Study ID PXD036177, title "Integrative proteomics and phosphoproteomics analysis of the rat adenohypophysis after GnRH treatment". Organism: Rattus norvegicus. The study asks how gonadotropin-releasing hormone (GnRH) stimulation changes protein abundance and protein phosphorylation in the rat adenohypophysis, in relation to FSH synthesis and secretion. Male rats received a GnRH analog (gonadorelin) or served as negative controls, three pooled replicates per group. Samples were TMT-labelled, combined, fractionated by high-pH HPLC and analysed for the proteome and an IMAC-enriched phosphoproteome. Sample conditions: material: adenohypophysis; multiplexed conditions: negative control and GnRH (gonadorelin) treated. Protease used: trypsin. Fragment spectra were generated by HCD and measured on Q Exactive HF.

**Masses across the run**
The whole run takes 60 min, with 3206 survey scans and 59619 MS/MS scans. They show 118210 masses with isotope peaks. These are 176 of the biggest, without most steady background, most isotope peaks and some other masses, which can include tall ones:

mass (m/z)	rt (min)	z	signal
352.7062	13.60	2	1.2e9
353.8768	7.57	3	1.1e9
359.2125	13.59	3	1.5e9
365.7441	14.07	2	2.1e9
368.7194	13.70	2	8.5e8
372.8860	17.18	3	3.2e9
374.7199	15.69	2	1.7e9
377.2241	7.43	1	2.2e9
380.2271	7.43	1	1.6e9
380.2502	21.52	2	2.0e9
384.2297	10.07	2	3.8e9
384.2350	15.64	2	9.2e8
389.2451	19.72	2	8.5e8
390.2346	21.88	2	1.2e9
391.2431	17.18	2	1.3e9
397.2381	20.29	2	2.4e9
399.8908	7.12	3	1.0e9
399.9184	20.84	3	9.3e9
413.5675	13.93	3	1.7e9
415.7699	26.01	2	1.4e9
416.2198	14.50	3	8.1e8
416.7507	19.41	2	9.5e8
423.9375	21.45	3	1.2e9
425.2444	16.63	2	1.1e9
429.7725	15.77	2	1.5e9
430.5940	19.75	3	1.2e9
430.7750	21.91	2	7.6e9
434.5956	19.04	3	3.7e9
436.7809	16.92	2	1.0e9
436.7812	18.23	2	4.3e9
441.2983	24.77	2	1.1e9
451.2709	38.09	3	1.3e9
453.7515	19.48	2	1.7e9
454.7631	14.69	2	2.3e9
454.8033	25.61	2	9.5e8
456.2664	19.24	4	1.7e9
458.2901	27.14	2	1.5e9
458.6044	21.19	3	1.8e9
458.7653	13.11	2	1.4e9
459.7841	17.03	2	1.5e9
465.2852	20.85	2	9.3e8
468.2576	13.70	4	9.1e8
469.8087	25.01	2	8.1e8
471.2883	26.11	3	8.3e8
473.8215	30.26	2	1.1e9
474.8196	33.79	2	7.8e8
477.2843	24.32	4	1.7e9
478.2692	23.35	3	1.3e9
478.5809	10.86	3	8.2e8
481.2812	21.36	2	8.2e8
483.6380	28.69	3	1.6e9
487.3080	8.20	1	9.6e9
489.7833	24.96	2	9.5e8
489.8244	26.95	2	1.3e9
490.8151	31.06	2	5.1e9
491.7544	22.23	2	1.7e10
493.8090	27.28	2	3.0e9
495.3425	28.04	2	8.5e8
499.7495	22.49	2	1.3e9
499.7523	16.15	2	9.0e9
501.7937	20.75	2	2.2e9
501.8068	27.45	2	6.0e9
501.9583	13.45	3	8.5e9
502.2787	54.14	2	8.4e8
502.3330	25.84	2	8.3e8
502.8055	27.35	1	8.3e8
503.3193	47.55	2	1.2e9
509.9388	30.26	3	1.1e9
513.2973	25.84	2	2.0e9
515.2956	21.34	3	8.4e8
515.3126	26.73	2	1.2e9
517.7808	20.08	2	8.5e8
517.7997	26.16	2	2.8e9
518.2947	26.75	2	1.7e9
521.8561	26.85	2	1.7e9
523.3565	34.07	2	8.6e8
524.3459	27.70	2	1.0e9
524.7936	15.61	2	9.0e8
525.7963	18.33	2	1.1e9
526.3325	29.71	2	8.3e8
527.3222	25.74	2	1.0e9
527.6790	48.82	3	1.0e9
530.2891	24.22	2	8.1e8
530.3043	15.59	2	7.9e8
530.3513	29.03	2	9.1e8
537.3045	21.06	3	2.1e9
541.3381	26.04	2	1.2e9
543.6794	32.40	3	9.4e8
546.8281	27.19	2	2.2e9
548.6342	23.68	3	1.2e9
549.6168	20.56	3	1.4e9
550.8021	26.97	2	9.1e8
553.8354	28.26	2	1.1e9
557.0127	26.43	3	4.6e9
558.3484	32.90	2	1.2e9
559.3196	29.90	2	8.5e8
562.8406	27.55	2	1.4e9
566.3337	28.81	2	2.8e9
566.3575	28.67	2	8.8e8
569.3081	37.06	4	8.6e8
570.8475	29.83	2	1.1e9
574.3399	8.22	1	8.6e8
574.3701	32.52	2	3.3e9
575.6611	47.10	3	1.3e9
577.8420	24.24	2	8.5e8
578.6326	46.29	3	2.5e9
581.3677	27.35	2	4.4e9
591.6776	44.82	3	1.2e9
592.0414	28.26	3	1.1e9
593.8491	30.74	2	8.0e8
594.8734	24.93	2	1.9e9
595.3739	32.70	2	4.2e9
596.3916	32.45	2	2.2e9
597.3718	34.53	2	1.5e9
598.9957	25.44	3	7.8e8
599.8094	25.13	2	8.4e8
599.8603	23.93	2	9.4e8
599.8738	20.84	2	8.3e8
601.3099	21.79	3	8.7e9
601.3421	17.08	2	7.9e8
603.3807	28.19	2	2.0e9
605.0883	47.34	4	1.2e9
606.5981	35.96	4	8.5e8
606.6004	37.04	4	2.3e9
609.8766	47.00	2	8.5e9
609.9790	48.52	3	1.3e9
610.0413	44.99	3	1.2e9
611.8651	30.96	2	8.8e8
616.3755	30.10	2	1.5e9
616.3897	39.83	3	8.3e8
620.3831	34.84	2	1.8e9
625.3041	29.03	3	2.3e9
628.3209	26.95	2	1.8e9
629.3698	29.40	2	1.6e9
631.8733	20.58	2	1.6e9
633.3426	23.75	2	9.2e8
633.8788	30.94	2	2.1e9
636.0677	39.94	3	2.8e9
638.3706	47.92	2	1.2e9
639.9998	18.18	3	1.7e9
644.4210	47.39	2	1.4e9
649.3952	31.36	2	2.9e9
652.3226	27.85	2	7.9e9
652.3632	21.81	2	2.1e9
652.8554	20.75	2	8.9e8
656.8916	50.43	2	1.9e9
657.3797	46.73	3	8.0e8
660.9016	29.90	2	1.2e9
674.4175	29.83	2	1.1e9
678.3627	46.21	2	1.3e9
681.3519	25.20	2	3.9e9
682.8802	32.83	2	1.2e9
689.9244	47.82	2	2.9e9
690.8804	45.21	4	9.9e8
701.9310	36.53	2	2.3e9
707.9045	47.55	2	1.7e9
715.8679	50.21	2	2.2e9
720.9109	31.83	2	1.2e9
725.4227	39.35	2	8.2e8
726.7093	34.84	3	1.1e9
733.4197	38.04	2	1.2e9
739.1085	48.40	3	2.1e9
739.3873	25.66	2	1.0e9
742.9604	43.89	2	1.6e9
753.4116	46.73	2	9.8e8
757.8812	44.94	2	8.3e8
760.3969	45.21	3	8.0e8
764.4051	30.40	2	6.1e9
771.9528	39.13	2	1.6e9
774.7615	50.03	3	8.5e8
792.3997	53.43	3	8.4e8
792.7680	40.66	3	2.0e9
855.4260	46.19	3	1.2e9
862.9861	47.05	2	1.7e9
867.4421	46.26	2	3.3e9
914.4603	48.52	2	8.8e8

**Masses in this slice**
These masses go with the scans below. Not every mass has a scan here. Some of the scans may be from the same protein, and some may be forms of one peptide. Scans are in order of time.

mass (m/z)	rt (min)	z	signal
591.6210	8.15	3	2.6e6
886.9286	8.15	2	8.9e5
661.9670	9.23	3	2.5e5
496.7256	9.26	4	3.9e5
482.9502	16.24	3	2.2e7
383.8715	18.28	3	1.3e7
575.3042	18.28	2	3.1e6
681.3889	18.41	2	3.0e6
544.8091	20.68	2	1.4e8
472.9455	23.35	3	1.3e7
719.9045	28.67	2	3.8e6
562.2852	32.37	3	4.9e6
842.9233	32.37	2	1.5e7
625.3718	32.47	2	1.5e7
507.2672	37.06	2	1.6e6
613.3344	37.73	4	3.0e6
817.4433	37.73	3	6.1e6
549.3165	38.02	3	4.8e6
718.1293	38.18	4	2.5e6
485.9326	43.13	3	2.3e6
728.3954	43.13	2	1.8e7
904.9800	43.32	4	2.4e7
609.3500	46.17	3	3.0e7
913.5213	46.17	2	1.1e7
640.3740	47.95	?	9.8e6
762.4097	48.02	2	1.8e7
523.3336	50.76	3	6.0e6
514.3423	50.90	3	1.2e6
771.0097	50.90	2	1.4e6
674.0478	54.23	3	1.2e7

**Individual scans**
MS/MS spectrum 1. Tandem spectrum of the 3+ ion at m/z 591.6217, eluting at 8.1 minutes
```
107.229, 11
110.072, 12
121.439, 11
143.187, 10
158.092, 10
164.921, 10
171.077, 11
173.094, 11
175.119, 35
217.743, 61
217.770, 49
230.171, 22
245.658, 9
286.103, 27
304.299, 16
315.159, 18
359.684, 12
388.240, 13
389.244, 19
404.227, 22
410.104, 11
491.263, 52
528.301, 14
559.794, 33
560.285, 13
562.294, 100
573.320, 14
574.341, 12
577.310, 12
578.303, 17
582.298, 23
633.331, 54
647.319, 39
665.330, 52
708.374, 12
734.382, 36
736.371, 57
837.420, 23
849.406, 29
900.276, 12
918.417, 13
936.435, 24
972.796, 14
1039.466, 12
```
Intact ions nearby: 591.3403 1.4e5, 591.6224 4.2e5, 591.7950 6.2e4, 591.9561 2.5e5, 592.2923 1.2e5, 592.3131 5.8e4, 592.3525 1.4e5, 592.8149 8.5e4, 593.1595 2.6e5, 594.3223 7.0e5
Identified fragments: 175.119 y_1 +R, 562.294 y_5, 633.331 y_6 +A, 734.382 y_7 +T, 849.406 y_8 +D, 936.435 y_9 +S, 404.227 b_2 +(+229.16)-SS, 491.263 b_3 +S, 578.303 b_4 +S, 665.330 b_5 +S, 736.371 b_6 +A, 837.420 b_7 +T, 1039.466 b_9 +SD, 158.092 y_1-NH3, 918.417 y_9-H2O, 560.285 b_4-H2O, 647.319 b_5-H2O, 708.374 a_6, 173.094 int. AT, 230.171 intact tag
Top candidate: (+229.16)-SSSSSATSDTAASTQR - secure, 99%
Protein: RNA-binding protein 15 (Rbm15, M0R3Z8)

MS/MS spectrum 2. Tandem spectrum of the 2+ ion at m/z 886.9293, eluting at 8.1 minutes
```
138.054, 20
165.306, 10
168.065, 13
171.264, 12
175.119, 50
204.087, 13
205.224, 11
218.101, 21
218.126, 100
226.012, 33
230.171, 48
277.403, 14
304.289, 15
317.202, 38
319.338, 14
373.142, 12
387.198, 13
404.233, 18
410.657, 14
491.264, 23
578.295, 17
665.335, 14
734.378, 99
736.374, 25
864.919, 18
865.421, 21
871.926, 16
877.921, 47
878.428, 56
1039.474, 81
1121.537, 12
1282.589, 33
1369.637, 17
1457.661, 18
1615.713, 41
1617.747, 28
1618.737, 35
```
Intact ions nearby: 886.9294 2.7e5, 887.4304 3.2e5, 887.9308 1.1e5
Same neutral mass as scan 1, at another charge and at about the same time. Shared peaks include that scan's b_2, b_3, b_4, b_5, b_6, b_9, y_1 and y_7.
Identified fragments: 175.119 y_1 +R, 734.378 y_7, 317.202 b_1 +(+229.16)-S, 404.233 b_2 +S, 491.264 b_3 +S, 578.295 b_4 +S, 665.335 b_5 +S, 736.374 b_6 +A, 1039.474 b_9 +TSD, 1282.589 b_12 +TAA, 1369.637 b_13 +S, 387.198 y_3-NH3, 877.921 p-H2O 2+, 878.428 p-NH3 2+, 230.171 intact tag
Top candidate: (+229.16)-SSSSSATSDTAASTQR - secure, 99%
Protein: RNA-binding protein 15 (Rbm15, M0R3Z8)

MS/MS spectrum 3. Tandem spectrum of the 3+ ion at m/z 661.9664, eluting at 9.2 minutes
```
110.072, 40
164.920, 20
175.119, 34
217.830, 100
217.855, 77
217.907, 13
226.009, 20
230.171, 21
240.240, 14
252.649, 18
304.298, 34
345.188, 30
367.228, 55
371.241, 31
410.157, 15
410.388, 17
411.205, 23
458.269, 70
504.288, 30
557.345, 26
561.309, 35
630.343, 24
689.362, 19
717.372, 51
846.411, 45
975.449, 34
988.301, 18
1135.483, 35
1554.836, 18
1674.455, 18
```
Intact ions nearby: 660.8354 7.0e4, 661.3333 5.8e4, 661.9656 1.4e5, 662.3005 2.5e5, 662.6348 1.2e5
Identified fragments: 175.119 y_1 +R, 371.241 y_3 +PV, 458.269 y_4 +S, 557.345 y_5 +V, 717.372 y_6 +C(+57.02), 846.411 y_7 +E, 975.449 y_8 +E, 1135.483 y_9 +C(+57.02), 367.228 b_1 +(+229.16)-H, 504.288 b_2 +H, 252.649 b_2 2+, 561.309 b_3 +G, 689.362 b_4 +Q, 345.188 b_4 2+, 110.072 H immonium, 230.171 intact tag
Top candidate: (+229.16)-HHGQC(+57.02)C(+57.02)EEC(+57.02)VSPVR - secure, 99%
Protein: Extracellular matrix organizing protein FRAS1 (Fras1, A0A8I6AIZ0)

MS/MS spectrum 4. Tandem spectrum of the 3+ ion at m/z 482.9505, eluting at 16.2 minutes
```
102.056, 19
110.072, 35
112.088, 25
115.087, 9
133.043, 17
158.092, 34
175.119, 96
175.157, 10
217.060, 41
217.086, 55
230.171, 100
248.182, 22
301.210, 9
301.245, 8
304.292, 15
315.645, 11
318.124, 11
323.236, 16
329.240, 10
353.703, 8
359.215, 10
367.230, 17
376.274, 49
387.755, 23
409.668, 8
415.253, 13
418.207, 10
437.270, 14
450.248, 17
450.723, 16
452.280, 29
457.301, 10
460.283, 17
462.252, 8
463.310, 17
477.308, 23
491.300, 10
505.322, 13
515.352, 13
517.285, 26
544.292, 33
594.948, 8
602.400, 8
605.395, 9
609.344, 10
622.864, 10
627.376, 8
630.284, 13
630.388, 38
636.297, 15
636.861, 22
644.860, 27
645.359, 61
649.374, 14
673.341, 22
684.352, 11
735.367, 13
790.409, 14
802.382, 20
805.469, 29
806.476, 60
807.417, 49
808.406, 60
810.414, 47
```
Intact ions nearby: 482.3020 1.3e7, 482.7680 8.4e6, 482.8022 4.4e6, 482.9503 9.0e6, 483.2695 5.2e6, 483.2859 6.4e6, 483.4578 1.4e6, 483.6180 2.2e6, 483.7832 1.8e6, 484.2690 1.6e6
Identified fragments: 175.119 y_1 +R, 323.236 y_3 2+ +LK(+229.16), 387.755 y_4 2+ +E, 452.280 y_5 2+ +E, 301.210 b_1 +(+229.16)-A, 415.253 b_2 +N, 544.292 b_3 +E, 673.341 b_4 +E, 802.382 b_5 +E, 636.861 b_7 2+ +LK(+229.16), 158.092 y_1-NH3, 515.352 y_2-NH3, 102.056 E immonium, 112.088 R-NH3 immonium, 230.171 intact tag
Top candidate: (+229.16)-ANEEELK(+229.16)R - secure, 98%
Protein: 26S proteasome non-ATPase regulatory subunit 6 (Psmd6, Q6PCT9)

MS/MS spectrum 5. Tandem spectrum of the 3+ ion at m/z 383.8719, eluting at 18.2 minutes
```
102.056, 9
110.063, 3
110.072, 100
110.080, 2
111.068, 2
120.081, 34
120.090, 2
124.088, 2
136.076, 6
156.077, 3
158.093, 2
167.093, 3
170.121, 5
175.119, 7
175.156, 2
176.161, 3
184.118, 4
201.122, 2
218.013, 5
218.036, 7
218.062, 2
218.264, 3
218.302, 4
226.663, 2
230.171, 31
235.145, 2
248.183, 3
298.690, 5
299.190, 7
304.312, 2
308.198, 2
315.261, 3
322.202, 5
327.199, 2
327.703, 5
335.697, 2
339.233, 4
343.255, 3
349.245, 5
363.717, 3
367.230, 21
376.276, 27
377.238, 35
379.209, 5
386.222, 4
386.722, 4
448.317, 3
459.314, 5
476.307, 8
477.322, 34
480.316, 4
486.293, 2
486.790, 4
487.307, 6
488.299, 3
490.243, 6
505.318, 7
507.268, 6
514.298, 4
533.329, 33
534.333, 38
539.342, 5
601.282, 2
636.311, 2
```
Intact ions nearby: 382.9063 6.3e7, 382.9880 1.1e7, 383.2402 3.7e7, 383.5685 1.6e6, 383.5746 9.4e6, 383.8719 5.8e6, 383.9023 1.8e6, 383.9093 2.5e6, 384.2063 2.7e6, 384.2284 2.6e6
Identified fragments: 175.119 y_1 +R, 379.209 y_3 +GF, 507.268 y_4 +Q, 636.311 y_5 +E, 367.230 b_1 +(+229.16)-H, 184.118 b_1 2+, 514.298 b_2 +F, 158.093 y_1-NH3, 490.243 y_4-NH3, 339.233 a_1, 102.056 E immonium, 110.072 H immonium, 120.081 F immonium, 230.171 intact tag
Top candidate: (+229.16)-HFEQGFR - probable, 95%
Protein: Guanine nucleotide exchange factor DBS (Mcf2l, Q63406)

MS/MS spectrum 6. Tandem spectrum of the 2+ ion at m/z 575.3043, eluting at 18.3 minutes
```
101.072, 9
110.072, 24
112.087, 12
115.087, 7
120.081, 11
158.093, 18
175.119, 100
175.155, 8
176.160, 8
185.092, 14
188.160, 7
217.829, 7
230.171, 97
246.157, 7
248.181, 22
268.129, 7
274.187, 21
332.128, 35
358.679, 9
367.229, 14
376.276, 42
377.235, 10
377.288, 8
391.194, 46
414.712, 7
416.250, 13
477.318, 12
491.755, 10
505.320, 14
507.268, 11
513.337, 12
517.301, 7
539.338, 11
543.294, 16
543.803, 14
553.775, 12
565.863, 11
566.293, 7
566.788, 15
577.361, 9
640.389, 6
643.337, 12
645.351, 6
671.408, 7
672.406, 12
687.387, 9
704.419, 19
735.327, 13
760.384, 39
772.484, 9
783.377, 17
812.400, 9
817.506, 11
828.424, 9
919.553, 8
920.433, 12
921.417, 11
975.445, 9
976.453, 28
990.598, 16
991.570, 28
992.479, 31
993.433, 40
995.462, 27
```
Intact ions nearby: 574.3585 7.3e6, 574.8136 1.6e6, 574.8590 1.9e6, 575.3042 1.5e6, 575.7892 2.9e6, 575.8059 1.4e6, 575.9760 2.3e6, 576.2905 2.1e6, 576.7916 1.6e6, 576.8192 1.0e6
Same neutral mass as scan 5, at another charge and at about the same time. Shared peaks include scan 5's b_1, y_1 and y_4.
Identified fragments: 175.119 y_1 +R, 507.268 y_4 +QGF, 783.377 y_6 +FE, 367.229 b_1 +(+229.16)-H, 643.337 b_3 +FE, 828.424 b_5 +QG, 414.712 b_5 2+, 158.093 y_1-NH3, 566.293 p-H2O 2+, 566.788 p-NH3 2+, 101.072 Q immonium, 110.072 H immonium, 112.087 R-NH3 immonium, 120.081 F immonium, 230.171 intact tag
Top candidate: (+229.16)-HFEQGFR - probable, 85% / another sequence or form - outside chance, 15%
Protein: Guanine nucleotide exchange factor DBS (Mcf2l, Q63406)

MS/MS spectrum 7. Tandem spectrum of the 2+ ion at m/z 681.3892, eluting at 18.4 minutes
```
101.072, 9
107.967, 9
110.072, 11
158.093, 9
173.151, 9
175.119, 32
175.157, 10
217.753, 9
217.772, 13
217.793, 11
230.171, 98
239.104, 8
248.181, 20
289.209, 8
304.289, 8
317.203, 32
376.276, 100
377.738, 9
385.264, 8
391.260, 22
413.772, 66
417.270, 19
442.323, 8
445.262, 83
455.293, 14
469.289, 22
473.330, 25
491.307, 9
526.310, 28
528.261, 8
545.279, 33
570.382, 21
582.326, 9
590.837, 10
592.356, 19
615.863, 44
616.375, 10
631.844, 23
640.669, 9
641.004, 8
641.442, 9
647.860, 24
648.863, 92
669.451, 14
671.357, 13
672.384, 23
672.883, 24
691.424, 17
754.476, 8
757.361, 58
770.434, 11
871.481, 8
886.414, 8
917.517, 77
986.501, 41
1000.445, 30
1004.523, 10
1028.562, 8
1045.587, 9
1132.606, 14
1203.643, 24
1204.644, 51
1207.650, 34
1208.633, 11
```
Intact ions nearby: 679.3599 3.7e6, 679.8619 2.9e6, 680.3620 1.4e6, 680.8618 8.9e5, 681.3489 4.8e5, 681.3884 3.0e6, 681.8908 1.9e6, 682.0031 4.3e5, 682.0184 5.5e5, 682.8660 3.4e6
Identified fragments: 376.276 y_1 +K(+229.16), 491.307 y_2 +D, 592.356 y_3 +T, 691.424 y_4 +V, 917.517 y_6 +PE, 1045.587 y_7 +Q, 317.203 b_1 +(+229.16)-S, 445.262 b_2 +Q, 671.357 b_4 +PE, 770.434 b_5 +V, 871.481 b_6 +T, 986.501 b_7 +D, 1028.562 y_7-NH3, 289.209 a_1, 417.270 a_2, 672.384 p-H2O 2+, 672.883 p-NH3 2+, 101.072 Q immonium, 230.171 intact tag
Top candidate: (+229.16)-SQPEVTDK(+229.16) - secure, 99%
Protein: Extracellular matrix organizing protein FRAS1 (Fras1, A0A8I6AIZ0)

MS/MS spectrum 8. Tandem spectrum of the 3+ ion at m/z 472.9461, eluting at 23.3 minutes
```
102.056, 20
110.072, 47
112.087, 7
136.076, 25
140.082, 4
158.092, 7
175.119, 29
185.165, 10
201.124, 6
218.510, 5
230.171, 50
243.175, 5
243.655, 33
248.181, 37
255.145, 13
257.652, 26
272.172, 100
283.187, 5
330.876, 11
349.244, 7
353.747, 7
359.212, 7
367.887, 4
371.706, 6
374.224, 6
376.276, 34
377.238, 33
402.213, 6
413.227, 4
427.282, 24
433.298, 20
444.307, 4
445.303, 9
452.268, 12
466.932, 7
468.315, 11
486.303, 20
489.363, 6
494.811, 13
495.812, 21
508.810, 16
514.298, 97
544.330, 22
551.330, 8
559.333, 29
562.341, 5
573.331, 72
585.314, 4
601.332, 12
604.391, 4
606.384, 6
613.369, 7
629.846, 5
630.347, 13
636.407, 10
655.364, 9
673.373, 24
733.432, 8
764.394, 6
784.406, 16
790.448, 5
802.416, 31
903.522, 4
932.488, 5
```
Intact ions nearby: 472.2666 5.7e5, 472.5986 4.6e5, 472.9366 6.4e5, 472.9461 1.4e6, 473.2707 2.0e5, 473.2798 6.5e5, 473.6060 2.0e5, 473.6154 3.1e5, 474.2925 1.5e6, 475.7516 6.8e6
Identified fragments: 175.119 y_1 +R, 272.172 y_2 +P, 514.298 y_4 +LE, 257.652 y_4 2+, 601.332 y_5 +S, 764.394 y_6 +Y, 932.488 y_8 +PA, 243.175 b_2 2+ +(+229.16)-VR, 903.522 b_6, 452.268 b_6 2+, 508.810 b_7 2+ +L, 573.331 b_8 2+ +E, 158.092 y_1-NH3, 255.145 y_2-NH3, 468.315 b_2-NH3, 283.187 b_3-NH3 2+, 636.407 b_4-NH3, 201.124 int. SL, 102.056 E immonium, 112.087 R-NH3 immonium, 136.076 Y immonium, 230.171 intact tag
Top candidate: (+229.16)-VRPAYSLEPR - secure, 99%
Protein: RNA-binding protein 15 (Rbm15, M0R3Z8)

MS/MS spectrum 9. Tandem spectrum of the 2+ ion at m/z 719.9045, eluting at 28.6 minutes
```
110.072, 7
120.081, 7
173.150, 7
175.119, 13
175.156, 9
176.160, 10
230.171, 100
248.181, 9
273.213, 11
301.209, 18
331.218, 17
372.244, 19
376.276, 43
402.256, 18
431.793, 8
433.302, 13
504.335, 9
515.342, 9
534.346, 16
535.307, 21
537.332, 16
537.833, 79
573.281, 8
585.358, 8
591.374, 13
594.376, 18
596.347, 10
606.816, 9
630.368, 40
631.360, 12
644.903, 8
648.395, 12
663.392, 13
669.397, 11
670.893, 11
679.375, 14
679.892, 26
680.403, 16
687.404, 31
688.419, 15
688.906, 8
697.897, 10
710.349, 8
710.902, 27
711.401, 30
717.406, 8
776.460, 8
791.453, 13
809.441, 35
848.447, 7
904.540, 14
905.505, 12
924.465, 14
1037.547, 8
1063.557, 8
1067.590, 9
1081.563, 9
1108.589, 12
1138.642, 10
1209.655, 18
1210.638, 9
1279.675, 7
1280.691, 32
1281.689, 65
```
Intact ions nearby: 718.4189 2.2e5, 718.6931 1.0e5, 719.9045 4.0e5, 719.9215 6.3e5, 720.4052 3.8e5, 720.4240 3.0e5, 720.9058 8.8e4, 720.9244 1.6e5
Identified fragments: 376.276 y_1 +K(+229.16), 504.335 y_2 +Q, 591.374 y_3 +S, 809.441 y_5 +SM, 924.465 y_6 +D, 1037.547 y_7 +L, 1108.589 y_8 +A, 331.218 b_1 +(+229.16)-T, 402.256 b_2 +A, 515.342 b_3 +L, 630.368 b_4 +D, 717.406 b_5 +S, 848.447 b_6 +M, 710.902 p-H2O 2+, 230.171 intact tag, 711.401 p-H2O 2+ isotope
Top candidate: (+229.16)-TALDSMSQK(+229.16) - secure, 99%
Protein: Guanine nucleotide exchange factor DBS (Mcf2l, Q63406)

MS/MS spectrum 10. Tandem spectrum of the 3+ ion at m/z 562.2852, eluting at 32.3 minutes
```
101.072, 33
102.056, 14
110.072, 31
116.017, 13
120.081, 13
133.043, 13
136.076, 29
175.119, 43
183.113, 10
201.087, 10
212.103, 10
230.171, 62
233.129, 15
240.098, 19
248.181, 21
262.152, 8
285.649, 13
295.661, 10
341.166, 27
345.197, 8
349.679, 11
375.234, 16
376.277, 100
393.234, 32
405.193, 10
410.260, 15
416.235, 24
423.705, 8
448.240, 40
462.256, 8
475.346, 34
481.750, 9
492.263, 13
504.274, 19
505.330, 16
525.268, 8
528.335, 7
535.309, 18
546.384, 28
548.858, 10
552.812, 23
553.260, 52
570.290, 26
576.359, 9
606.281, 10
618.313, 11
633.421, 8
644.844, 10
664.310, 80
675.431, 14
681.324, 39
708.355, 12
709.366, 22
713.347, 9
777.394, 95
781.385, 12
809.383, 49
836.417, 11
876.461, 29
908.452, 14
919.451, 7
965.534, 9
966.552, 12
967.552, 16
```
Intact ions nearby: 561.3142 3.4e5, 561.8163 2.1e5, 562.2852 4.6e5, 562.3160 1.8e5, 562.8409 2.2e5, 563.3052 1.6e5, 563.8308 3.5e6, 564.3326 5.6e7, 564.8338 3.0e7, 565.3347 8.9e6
Identified fragments: 175.119 y_1 +R, 375.234 y_3 +TV, 504.274 y_4 +E, 664.310 y_5 +C(+57.02), 777.394 y_6 +L, 876.461 y_7 +V, 393.234 b_1 +(+229.16)-Y, 553.260 b_2 +C(+57.02), 681.324 b_3 +Q, 809.383 b_4 +Q, 908.452 b_5 +V, 525.268 a_2, 781.385 a_4, 101.072 Q immonium, 102.056 E immonium, 133.043 C(cam) immonium, 136.076 Y immonium, 230.171 intact tag
Top candidate: (+229.16)-YC(+57.02)QQVLC(+57.02)ETVR - secure, 99%
Protein: Cytochrome P450 20A1 (Cyp20a1, Q6P7D4)

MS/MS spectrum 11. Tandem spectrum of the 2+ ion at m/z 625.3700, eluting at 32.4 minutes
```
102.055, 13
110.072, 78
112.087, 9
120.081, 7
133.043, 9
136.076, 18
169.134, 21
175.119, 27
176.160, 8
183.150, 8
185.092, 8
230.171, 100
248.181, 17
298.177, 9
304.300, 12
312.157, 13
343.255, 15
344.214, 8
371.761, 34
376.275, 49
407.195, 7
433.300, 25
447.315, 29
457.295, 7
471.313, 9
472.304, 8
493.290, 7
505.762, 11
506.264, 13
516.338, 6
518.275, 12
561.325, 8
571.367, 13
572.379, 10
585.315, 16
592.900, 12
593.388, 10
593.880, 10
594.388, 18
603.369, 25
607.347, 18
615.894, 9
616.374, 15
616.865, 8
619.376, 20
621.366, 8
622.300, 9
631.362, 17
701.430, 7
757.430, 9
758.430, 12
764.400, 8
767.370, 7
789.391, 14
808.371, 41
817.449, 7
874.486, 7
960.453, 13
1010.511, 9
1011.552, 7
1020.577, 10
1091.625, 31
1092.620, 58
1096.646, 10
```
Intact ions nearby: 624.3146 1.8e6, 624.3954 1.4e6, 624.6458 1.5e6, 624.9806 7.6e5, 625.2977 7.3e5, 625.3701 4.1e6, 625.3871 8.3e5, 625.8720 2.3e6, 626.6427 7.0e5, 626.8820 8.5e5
Identified fragments: 376.275 y_1 +K(+229.16), 433.300 y_2 +G, 619.376 y_3 +W, 344.214 b_2 +(+229.16)-GG, 518.275 b_4 +SS, 631.362 b_5 +I, 817.449 b_6 +W, 603.369 a_5, 616.374 p-H2O 2+, 616.865 p-NH3 2+, 230.171 intact tag
Top candidate: (+229.16)-GGSSIWGK(+229.16) - probable, 90%
Protein: Peptidyl-prolyl cis-trans isomerase-like 3 (Ppil3, Q812D3)

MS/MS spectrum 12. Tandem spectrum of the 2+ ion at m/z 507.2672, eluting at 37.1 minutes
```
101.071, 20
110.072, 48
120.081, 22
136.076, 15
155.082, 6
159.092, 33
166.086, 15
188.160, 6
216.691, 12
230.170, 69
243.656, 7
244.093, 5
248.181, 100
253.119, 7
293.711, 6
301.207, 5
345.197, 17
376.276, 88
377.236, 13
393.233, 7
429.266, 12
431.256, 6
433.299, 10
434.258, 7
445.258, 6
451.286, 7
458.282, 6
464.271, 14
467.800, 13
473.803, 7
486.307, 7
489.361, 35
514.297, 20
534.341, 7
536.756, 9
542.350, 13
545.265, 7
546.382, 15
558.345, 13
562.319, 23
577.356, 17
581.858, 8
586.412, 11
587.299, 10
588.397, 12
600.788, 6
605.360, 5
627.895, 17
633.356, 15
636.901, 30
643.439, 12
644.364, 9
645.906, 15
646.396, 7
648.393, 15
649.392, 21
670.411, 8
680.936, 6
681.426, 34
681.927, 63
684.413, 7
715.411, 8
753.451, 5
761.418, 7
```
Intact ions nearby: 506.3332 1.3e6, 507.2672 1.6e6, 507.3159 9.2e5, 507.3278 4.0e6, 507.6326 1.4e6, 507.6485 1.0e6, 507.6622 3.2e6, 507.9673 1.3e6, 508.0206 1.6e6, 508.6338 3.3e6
Identified fragments: 166.086 y_1 +F, 253.119 y_2 +S, 434.258 b_2 +(+229.16)-GF, 562.319 b_3 +Q, 633.356 b_4 +A, 761.418 b_5 +Q, 605.360 a_4, 101.071 Q immonium, 120.081 F immonium, 230.170 intact tag
Top candidate: (+229.16)-GFQAQSF - uncertain, 60% / another sequence or form - uncertain, 40%
Protein: Extracellular matrix organizing protein FRAS1 (Fras1, A0A8I6AIZ0), if the peptide is right

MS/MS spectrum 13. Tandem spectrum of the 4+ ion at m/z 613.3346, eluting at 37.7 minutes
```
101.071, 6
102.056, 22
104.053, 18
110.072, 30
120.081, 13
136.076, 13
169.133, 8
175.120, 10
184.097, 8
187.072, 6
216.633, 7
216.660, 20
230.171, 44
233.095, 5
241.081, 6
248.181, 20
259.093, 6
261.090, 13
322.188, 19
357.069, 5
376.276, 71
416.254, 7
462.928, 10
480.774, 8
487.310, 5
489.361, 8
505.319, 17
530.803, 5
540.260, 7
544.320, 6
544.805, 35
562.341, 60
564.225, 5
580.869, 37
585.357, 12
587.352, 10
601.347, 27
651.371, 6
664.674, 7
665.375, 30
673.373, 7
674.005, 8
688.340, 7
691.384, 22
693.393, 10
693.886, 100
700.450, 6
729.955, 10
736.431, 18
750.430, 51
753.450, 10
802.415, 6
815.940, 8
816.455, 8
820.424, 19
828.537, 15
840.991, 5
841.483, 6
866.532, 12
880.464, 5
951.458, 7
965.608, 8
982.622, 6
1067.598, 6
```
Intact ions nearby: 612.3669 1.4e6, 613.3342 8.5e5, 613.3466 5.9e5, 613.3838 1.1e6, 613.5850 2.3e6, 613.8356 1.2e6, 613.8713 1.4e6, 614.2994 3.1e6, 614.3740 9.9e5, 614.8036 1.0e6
Identified fragments: 376.276 y_1 +K(+229.16), 505.319 y_2 +E, 562.341 y_3 +G, 691.384 y_4 +E, 820.424 y_5 +E, 951.458 y_6 +M, 416.254 b_3 2+ +(+229.16)-EK(+229.16)D, 480.774 b_4 2+ +E, 544.805 b_5 2+ +Q, 601.347 b_6 2+ +I, 665.375 b_7 2+ +Q, 693.886 b_8 2+ +G, 750.430 b_9 2+ +L, 880.464 b_11 2+ +ME, 487.310 y_2-H2O, 673.373 y_4-H2O, 802.415 y_5-H2O, 187.072 int. EG, 233.095 int. ME-CO, 241.081 int. EE-H2O, 259.093 int. EE, 261.090 int. ME, 101.071 Q immonium, 102.056 E immonium, 104.053 M immonium, 230.171 intact tag
Top candidate: (+229.16)-EK(+229.16)DEQIQGLMEEGEK(+229.16) - secure, 99%
Protein: TATA element modulatory factor 1 (Tmf1, A0A0G2JZ48)

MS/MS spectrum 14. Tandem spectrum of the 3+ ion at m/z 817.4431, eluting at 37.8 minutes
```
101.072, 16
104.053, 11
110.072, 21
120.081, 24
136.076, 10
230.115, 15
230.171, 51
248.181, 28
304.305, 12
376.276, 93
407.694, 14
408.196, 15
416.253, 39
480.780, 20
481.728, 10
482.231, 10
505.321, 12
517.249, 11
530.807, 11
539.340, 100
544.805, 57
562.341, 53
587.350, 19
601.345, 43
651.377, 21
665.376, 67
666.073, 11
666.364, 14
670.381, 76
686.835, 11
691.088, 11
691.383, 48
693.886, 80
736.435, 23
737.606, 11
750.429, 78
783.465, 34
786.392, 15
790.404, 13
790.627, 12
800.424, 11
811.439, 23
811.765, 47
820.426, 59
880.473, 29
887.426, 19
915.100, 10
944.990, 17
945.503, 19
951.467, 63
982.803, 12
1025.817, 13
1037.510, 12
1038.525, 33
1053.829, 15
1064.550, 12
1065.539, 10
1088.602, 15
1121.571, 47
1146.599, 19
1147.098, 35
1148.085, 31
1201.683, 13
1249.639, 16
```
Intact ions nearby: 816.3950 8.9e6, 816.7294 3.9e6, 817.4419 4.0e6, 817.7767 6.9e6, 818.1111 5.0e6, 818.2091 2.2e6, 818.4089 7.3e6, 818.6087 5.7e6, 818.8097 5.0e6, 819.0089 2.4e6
The same neutral mass as scan 13, at another charge and at about the same time. The peaks in common include that scan's b_9 2+, b_11 2+, y_1, y_2, y_3, y_4, y_5 and y_6.
Identified fragments: 376.276 y_1 +K(+229.16), 505.321 y_2 +E, 562.341 y_3 +G, 691.383 y_4 +E, 820.426 y_5 +E, 951.467 y_6 +M, 1064.550 y_7 +L, 1121.571 y_8 +G, 1249.639 y_9 +Q, 416.253 b_3 2+ +(+229.16)-EK(+229.16)D, 480.780 b_4 2+ +E, 1088.602 b_5 +Q, 544.805 b_5 2+, 1201.683 b_6 +I, 601.345 b_6 2+, 665.376 b_7 2+ +Q, 693.886 b_8 2+ +G, 750.429 b_9 2+ +L, 880.473 b_11 2+ +ME, 944.990 b_12 2+ +E, 811.439 p-H2O 3+, 811.765 p-NH3 3+, 101.072 Q immonium, 104.053 M immonium, 230.171 intact tag
Top candidate: (+229.16)-EK(+229.16)DEQIQGLMEEGEK(+229.16) - secure, 99%
Protein: TATA element modulatory factor 1 (Tmf1, A0A0G2JZ48)

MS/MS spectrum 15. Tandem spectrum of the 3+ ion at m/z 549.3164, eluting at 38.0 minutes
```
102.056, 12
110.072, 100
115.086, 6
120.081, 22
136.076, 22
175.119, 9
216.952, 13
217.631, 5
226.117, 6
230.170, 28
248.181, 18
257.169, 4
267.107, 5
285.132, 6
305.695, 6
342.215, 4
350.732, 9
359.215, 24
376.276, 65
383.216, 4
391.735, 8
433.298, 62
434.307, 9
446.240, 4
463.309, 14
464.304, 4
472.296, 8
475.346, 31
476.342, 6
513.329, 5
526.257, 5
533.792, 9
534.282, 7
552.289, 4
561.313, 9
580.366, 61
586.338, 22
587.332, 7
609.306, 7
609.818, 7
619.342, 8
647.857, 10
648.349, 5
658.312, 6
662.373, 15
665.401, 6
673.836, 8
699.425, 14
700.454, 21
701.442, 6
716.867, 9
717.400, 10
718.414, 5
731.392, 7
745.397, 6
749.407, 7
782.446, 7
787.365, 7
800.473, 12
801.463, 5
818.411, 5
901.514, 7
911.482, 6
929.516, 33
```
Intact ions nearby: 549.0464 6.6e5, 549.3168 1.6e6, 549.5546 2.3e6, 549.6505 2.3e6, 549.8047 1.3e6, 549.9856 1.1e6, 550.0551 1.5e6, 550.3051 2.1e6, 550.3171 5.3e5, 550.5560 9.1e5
Identified fragments: 376.276 y_1 +K(+229.16), 433.298 y_2 +G, 580.366 y_3 +F, 359.215 b_1 +(+229.16)-E, 472.296 b_2 +L, 586.338 b_3 +N, 699.425 b_4 +L, 800.473 b_5 +T, 929.516 b_6 +E, 533.792 b_7 2+ +H, 901.514 a_6, 102.056 E immonium, 110.072 H immonium, 120.081 F immonium, 230.170 intact tag
Top candidate: (+229.16)-ELNLTEHFGK(+229.16) - secure, 99%
Protein: UTP20 small subunit processome component (Utp20, F1LXT3)

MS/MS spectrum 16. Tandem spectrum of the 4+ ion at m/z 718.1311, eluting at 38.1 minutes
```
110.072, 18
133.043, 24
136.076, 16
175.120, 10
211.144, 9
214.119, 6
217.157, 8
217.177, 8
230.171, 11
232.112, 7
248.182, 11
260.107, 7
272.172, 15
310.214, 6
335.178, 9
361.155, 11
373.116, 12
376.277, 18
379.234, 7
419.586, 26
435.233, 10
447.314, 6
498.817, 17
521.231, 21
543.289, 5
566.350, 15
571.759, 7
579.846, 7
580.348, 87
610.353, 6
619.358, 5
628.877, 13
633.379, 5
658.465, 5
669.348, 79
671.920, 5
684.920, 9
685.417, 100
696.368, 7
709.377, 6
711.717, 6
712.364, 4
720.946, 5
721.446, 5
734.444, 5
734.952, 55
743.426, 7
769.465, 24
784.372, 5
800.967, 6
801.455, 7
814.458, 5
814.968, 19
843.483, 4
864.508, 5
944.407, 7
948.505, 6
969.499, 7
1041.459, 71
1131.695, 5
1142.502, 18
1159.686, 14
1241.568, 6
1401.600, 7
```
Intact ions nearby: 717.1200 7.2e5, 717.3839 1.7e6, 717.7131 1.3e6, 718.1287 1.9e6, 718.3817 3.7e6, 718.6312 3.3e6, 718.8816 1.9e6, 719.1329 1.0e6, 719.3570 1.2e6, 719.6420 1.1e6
Identified fragments: 175.120 y_1 +R, 272.172 y_2 +P, 435.233 y_3 +Y, 669.348 y_5 +PH, 335.178 y_5 2+, 784.372 y_6 +D, 944.407 y_7 +C(+57.02), 1041.459 y_8 +P, 521.231 y_8 2+, 1142.502 y_9 +T, 571.759 y_9 2+, 1241.568 y_10 +V, 1401.600 y_11 +C(+57.02), 658.465 b_2 +(+229.16)-K(+229.16)A, 498.817 b_6 2+, 1159.686 b_7 +Y, 580.348 b_7 2+, 628.877 b_8 2+ +P, 685.417 b_9 2+ +L, 734.952 b_10 2+ +V, 814.968 b_11 2+ +C(+57.02), 864.508 b_12 2+ +V, 1131.695 a_7, 211.144 int. PL, 232.112 int. VC(+57.02)-CO, 260.107 int. VC(+57.02), 310.214 int. PLV, 361.155 int. C(+57.02)VT, 373.116 int. PC(+57.02)D, 110.072 H immonium, 133.043 C(cam) immonium, 136.076 Y immonium, 230.171 intact tag
Top candidate: (+229.16)-K(+229.16)APSPGYPLVC(+57.02)VTPC(+57.02)DPHYPR - secure, 99%
Protein: Extracellular matrix organizing protein FRAS1 (Fras1, A0A8I6AIZ0)

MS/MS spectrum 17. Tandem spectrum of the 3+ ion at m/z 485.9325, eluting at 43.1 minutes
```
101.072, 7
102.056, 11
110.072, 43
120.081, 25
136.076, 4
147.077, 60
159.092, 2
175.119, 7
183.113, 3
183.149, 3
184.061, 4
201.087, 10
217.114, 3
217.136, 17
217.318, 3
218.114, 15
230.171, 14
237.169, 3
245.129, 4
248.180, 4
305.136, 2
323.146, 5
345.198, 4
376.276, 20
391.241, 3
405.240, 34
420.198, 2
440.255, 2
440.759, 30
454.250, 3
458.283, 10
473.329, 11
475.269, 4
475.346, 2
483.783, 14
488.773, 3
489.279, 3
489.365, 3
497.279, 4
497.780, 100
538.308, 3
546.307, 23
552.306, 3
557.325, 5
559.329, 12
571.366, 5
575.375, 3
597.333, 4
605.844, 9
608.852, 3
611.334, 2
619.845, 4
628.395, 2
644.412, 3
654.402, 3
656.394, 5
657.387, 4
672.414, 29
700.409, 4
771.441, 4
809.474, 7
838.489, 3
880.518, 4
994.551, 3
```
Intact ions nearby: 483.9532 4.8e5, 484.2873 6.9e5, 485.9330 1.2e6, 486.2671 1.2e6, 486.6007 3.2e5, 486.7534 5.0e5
Identified fragments: 147.077 y_1 +Q, 218.114 y_2 +A, 345.198 b_1 +(+229.16)-D, 458.283 b_2 +I, 559.329 b_3 +T, 672.414 b_4 +I, 809.474 b_5 +H, 405.240 b_5 2+, 880.518 b_6 +A, 440.759 b_6 2+, 994.551 b_7 +N, 497.780 b_7 2+, 546.307 b_8 2+ +P, 619.845 b_9 2+ +F, 201.087 y_2-NH3, 654.402 b_4-H2O, 488.773 b_7-H2O 2+, 611.334 b_9-NH3 2+, 217.136 int. PF-CO, 245.129 int. PF, 323.146 int. HAN, 420.198 int. HANP, 101.072 Q immonium, 110.072 H immonium, 120.081 F immonium, 230.171 intact tag, 489.279 b_7-H2O 2+ isotope
Top candidate: (+229.16)-DITIHANPFAQ - secure, 99%
Protein: Peptidyl-prolyl cis-trans isomerase-like 3 (Ppil3, Q812D3)

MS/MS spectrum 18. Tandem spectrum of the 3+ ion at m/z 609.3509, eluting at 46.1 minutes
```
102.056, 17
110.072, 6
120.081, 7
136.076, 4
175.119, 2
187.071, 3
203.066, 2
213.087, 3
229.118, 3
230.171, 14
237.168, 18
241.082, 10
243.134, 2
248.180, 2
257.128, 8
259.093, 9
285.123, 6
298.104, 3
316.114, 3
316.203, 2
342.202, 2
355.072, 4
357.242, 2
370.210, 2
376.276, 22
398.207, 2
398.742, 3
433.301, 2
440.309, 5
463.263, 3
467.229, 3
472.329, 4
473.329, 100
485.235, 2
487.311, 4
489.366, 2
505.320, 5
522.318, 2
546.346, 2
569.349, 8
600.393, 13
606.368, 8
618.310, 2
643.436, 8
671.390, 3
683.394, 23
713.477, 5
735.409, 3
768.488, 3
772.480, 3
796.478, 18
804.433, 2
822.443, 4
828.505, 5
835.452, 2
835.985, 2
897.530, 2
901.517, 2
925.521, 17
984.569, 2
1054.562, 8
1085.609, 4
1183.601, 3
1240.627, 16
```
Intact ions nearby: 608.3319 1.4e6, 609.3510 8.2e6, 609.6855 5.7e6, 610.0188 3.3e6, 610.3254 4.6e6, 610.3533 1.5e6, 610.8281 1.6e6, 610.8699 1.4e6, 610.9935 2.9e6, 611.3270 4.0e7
Identified fragments: 376.276 y_1 +K(+229.16), 473.329 y_2 +P, 237.168 y_2 2+, 643.436 y_4 +GL, 772.480 y_5 +E, 901.517 y_6 +E, 440.309 b_2 +(+229.16)-PL, 569.349 b_3 +E, 683.394 b_4 +N, 796.478 b_5 +L, 925.521 b_6 +E, 1054.562 b_7 +E, 1183.601 b_8 +E, 1240.627 b_9 +G, 897.530 a_6, 187.071 int. EG, 241.082 int. EE-H2O, 243.134 int. LE, 259.093 int. EE, 298.104 int. EEG-H2O, 316.114 int. EEG, 102.056 E immonium, 230.171 intact tag
Top candidate: (+229.16)-PLENLEEEGLPK(+229.16) - secure, 99%
Protein: 26S proteasome non-ATPase regulatory subunit 6 (Psmd6, Q6PCT9)

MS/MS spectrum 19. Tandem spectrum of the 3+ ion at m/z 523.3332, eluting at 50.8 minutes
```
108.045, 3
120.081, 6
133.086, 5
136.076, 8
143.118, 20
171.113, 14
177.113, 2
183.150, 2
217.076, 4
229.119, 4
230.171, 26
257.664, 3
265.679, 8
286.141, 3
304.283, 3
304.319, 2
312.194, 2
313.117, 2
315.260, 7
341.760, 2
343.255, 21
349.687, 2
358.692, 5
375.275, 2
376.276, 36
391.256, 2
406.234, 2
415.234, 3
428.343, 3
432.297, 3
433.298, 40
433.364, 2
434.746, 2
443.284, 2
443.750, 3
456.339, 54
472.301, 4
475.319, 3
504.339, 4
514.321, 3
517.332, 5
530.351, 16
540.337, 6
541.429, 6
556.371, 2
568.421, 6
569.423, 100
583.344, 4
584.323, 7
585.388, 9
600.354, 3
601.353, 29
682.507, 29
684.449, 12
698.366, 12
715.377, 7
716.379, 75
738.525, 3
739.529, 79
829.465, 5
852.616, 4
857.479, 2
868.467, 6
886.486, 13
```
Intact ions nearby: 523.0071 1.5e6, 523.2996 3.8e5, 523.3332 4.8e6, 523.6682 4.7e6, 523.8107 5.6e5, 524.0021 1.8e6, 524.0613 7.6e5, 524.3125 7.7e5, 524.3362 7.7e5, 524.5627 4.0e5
Identified fragments: 376.276 y_1 +K(+229.16), 433.298 y_2 +G, 504.339 y_3 +A, 601.353 y_4 +N(-17.03), 716.379 y_5 +D, 358.692 y_5 2+, 829.465 y_6 +L, 415.234 y_6 2+, 886.486 y_7 +G, 443.750 y_7 2+, 343.255 b_1 +(+229.16)-I, 456.339 b_2 +L, 569.423 b_3 +L, 682.507 b_4 +L, 739.529 b_5 +G, 852.616 b_6 +L, 583.344 y_4-H2O, 584.323 y_4-NH3, 698.366 y_5-H2O, 349.687 y_5-H2O 2+, 406.234 y_6-H2O 2+, 868.467 y_7-H2O, 315.260 a_1, 428.343 a_2, 541.429 a_3, 517.332 p-H2O 3+, 143.118 int. LG-CO, 171.113 int. LG, 229.119 int. LD, 286.141 int. GLD, 230.171 intact tag
Top candidate: (+229.16)-ILLLGLDN(-17.03)AGK(+229.16) - favoured, 70% / another sequence or form - outside chance, 30%
Protein: ADP-ribosylation factor-like protein 3 (Arl3, P37996) (or a close relative), if the peptide is right

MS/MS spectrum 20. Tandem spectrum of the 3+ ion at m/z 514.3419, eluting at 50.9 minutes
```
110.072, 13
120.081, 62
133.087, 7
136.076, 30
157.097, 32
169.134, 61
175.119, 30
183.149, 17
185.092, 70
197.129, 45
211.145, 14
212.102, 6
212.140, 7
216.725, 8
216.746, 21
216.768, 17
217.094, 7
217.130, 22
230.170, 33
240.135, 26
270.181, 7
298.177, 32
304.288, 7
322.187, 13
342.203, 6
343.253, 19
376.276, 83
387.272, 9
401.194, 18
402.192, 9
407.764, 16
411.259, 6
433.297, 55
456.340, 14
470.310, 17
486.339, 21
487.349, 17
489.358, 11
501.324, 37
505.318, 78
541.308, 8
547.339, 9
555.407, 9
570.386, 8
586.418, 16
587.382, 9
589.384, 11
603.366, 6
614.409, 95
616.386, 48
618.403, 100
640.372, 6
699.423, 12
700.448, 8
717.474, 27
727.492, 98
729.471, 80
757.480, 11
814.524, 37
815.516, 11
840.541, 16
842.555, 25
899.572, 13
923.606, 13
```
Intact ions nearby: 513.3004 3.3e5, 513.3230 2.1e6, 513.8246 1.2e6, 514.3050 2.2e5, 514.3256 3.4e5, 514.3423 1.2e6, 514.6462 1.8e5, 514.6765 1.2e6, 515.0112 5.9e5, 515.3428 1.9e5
Identified fragments: 376.276 y_1 +K(+229.16), 505.318 y_2 +E, 618.403 y_3 +I, 717.474 y_4 +V, 814.524 y_5 +P, 407.764 y_5 2+, 343.253 b_1 +(+229.16)-L, 501.324 b_3 +GT, 614.409 b_4 +L, 727.492 b_5 +L, 923.606 b_7 +PV, 700.448 y_4-NH3, 342.203 int. VIE, 230.170 intact tag
Top candidate: (+229.16)-LGTLLPVIEK(+229.16) - secure, 99%
Protein: UTP20 small subunit processome component (Utp20, F1LXT3)

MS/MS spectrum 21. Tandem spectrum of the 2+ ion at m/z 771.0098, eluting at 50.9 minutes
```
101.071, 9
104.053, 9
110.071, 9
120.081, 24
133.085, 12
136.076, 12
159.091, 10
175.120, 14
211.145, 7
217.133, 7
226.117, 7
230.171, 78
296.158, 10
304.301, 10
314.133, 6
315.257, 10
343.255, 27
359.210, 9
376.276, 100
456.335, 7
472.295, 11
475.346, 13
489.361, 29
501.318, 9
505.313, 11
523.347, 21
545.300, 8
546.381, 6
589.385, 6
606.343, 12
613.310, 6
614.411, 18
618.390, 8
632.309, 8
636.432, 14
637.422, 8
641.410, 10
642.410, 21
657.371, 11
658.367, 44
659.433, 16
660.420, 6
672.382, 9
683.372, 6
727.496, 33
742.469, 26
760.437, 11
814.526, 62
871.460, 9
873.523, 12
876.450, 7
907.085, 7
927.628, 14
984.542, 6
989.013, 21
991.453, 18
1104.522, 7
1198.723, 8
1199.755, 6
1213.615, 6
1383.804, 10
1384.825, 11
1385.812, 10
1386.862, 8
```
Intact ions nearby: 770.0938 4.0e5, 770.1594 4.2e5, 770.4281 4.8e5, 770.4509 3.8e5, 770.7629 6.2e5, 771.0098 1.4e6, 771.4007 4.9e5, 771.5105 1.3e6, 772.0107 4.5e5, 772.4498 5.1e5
The same neutral mass as scan 20, in a different charge state and at about the same time. Shared peaks include that scan's b_1, b_3, b_4, b_5, y_1, y_2 and y_5.
Identified fragments: 376.276 y_1 +K(+229.16), 505.313 y_2 +E, 814.526 y_5 +PVI, 343.255 b_1 +(+229.16)-L, 501.318 b_3 +GT, 614.411 b_4 +L, 727.496 b_5 +L, 315.257 a_1, 230.171 intact tag
Top candidate: (+229.16)-LGTLLPVIEK(+229.16) - secure, 98%
Protein: UTP20 small subunit processome component (Utp20, F1LXT3)

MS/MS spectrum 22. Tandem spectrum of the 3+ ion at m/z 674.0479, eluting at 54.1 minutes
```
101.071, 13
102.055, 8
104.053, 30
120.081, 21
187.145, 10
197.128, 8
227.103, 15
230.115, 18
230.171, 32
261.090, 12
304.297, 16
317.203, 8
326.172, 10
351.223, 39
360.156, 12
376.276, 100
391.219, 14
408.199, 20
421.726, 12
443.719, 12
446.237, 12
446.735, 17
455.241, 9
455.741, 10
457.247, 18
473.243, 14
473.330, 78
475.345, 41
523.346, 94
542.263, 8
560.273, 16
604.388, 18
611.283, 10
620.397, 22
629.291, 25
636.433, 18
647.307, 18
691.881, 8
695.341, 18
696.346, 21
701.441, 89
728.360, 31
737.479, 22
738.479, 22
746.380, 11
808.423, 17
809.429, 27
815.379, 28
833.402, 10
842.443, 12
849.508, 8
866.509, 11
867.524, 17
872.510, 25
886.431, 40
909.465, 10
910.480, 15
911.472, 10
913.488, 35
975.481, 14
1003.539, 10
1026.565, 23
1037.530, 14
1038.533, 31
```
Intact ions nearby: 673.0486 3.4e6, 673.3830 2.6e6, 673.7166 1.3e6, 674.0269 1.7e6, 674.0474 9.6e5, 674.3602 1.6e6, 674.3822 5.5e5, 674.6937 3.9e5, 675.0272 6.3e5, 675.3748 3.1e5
Identified fragments: 376.276 y_1 +K(+229.16), 473.330 y_2 +P, 620.397 y_3 +F, 842.443 b_6, 913.488 b_7 +A, 1026.565 b_8 +L, 102.055 E immonium, 104.053 M immonium, 120.081 F immonium, 230.171 intact tag
Top candidate: (+229.16)-GPLSEEALMELFPK(+229.16) selected as M+1 - probable, 85% / another sequence or form - outside chance, 15%
Protein: UTP20 small subunit processome component (Utp20, F1LXT3)

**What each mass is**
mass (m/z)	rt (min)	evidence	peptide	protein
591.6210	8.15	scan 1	(+229.16)-SSSSSATSDTAASTQR	Rbm15
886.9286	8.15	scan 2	(+229.16)-SSSSSATSDTAASTQR	Rbm15
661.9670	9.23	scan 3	(+229.16)-HHGQC(+57.02)C(+57.02)EEC(+57.02)VSPVR	Fras1
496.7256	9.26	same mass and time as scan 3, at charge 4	(+229.16)-HHGQC(+57.02)C(+57.02)EEC(+57.02)VSPVR	Fras1
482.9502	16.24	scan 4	(+229.16)-ANEEELK(+229.16)R	Psmd6
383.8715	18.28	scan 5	(+229.16)-HFEQGFR	Mcf2l
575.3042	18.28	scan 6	(+229.16)-HFEQGFR	Mcf2l
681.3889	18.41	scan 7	(+229.16)-SQPEVTDK(+229.16)	Fras1
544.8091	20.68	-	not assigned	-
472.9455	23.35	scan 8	(+229.16)-VRPAYSLEPR	Rbm15
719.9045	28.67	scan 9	(+229.16)-TALDSMSQK(+229.16)	Mcf2l
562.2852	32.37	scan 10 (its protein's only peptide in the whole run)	(+229.16)-YC(+57.02)QQVLC(+57.02)ETVR	Cyp20a1 (rests on one peptide)
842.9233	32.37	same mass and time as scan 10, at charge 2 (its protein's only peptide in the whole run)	(+229.16)-YC(+57.02)QQVLC(+57.02)ETVR	Cyp20a1 (rests on one peptide)
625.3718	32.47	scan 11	(+229.16)-GGSSIWGK(+229.16)	Ppil3
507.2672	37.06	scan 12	(+229.16)-GFQAQSF (uncertain)	Fras1, if the peptide is right
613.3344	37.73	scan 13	(+229.16)-EK(+229.16)DEQIQGLMEEGEK(+229.16)	Tmf1
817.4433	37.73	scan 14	(+229.16)-EK(+229.16)DEQIQGLMEEGEK(+229.16)	Tmf1
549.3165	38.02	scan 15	(+229.16)-ELNLTEHFGK(+229.16)	Utp20
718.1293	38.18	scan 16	(+229.16)-K(+229.16)APSPGYPLVC(+57.02)VTPC(+57.02)DPHYPR	Fras1
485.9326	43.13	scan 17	(+229.16)-DITIHANPFAQ	Ppil3
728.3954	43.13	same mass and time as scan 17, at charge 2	(+229.16)-DITIHANPFAQ	Ppil3
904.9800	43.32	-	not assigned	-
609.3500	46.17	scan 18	(+229.16)-PLENLEEEGLPK(+229.16)	Psmd6
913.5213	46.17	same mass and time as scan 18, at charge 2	(+229.16)-PLENLEEEGLPK(+229.16)	Psmd6
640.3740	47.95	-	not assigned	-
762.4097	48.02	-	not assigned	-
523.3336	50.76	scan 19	(+229.16)-ILLLGLDN(-17.03)AGK(+229.16) (uncertain)	Arl3 (or a close relative), if the peptide is right
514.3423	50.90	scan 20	(+229.16)-LGTLLPVIEK(+229.16)	Utp20
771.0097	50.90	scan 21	(+229.16)-LGTLLPVIEK(+229.16)	Utp20
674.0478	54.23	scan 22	(+229.16)-GPLSEEALMELFPK(+229.16) selected as M+1	Utp20

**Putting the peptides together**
- Scans 1, 2 and 8: 2 peptides of RNA-binding protein 15 (Rbm15, M0R3Z8). These scans cover residues 338-347 and 872-887 of its 962 residues.
- Scans 3, 7 and 16: 3 peptides of Extracellular matrix organizing protein FRAS1 (Fras1, A0A8I6AIZ0). These scans cover residues 269-282, 3190-3210 and 3771-3778 of its 4014 residues. Scan 12 may belong here too.
- Scans 4 and 18: 2 peptides of 26S proteasome non-ATPase regulatory subunit 6 (Psmd6, Q6PCT9). These scans cover residues 2-13 and 76-83 of its 389 residues.
- Scans 5, 6 and 9: 2 peptides of Guanine nucleotide exchange factor DBS (Mcf2l, Q63406). These scans cover residues 355-361 and 365-373 of its 1149 residues.
- Scans 11 and 17: 2 peptides of Peptidyl-prolyl cis-trans isomerase-like 3 (Ppil3, Q812D3). These scans cover residues 62-69 and 151-161 of its 161 residues.
- Scans 15, 20, 21 and 22: 3 peptides of UTP20 small subunit processome component (Utp20, F1LXT3). These scans cover residues 57-66, 620-633 and 2410-2419 of its 2795 residues.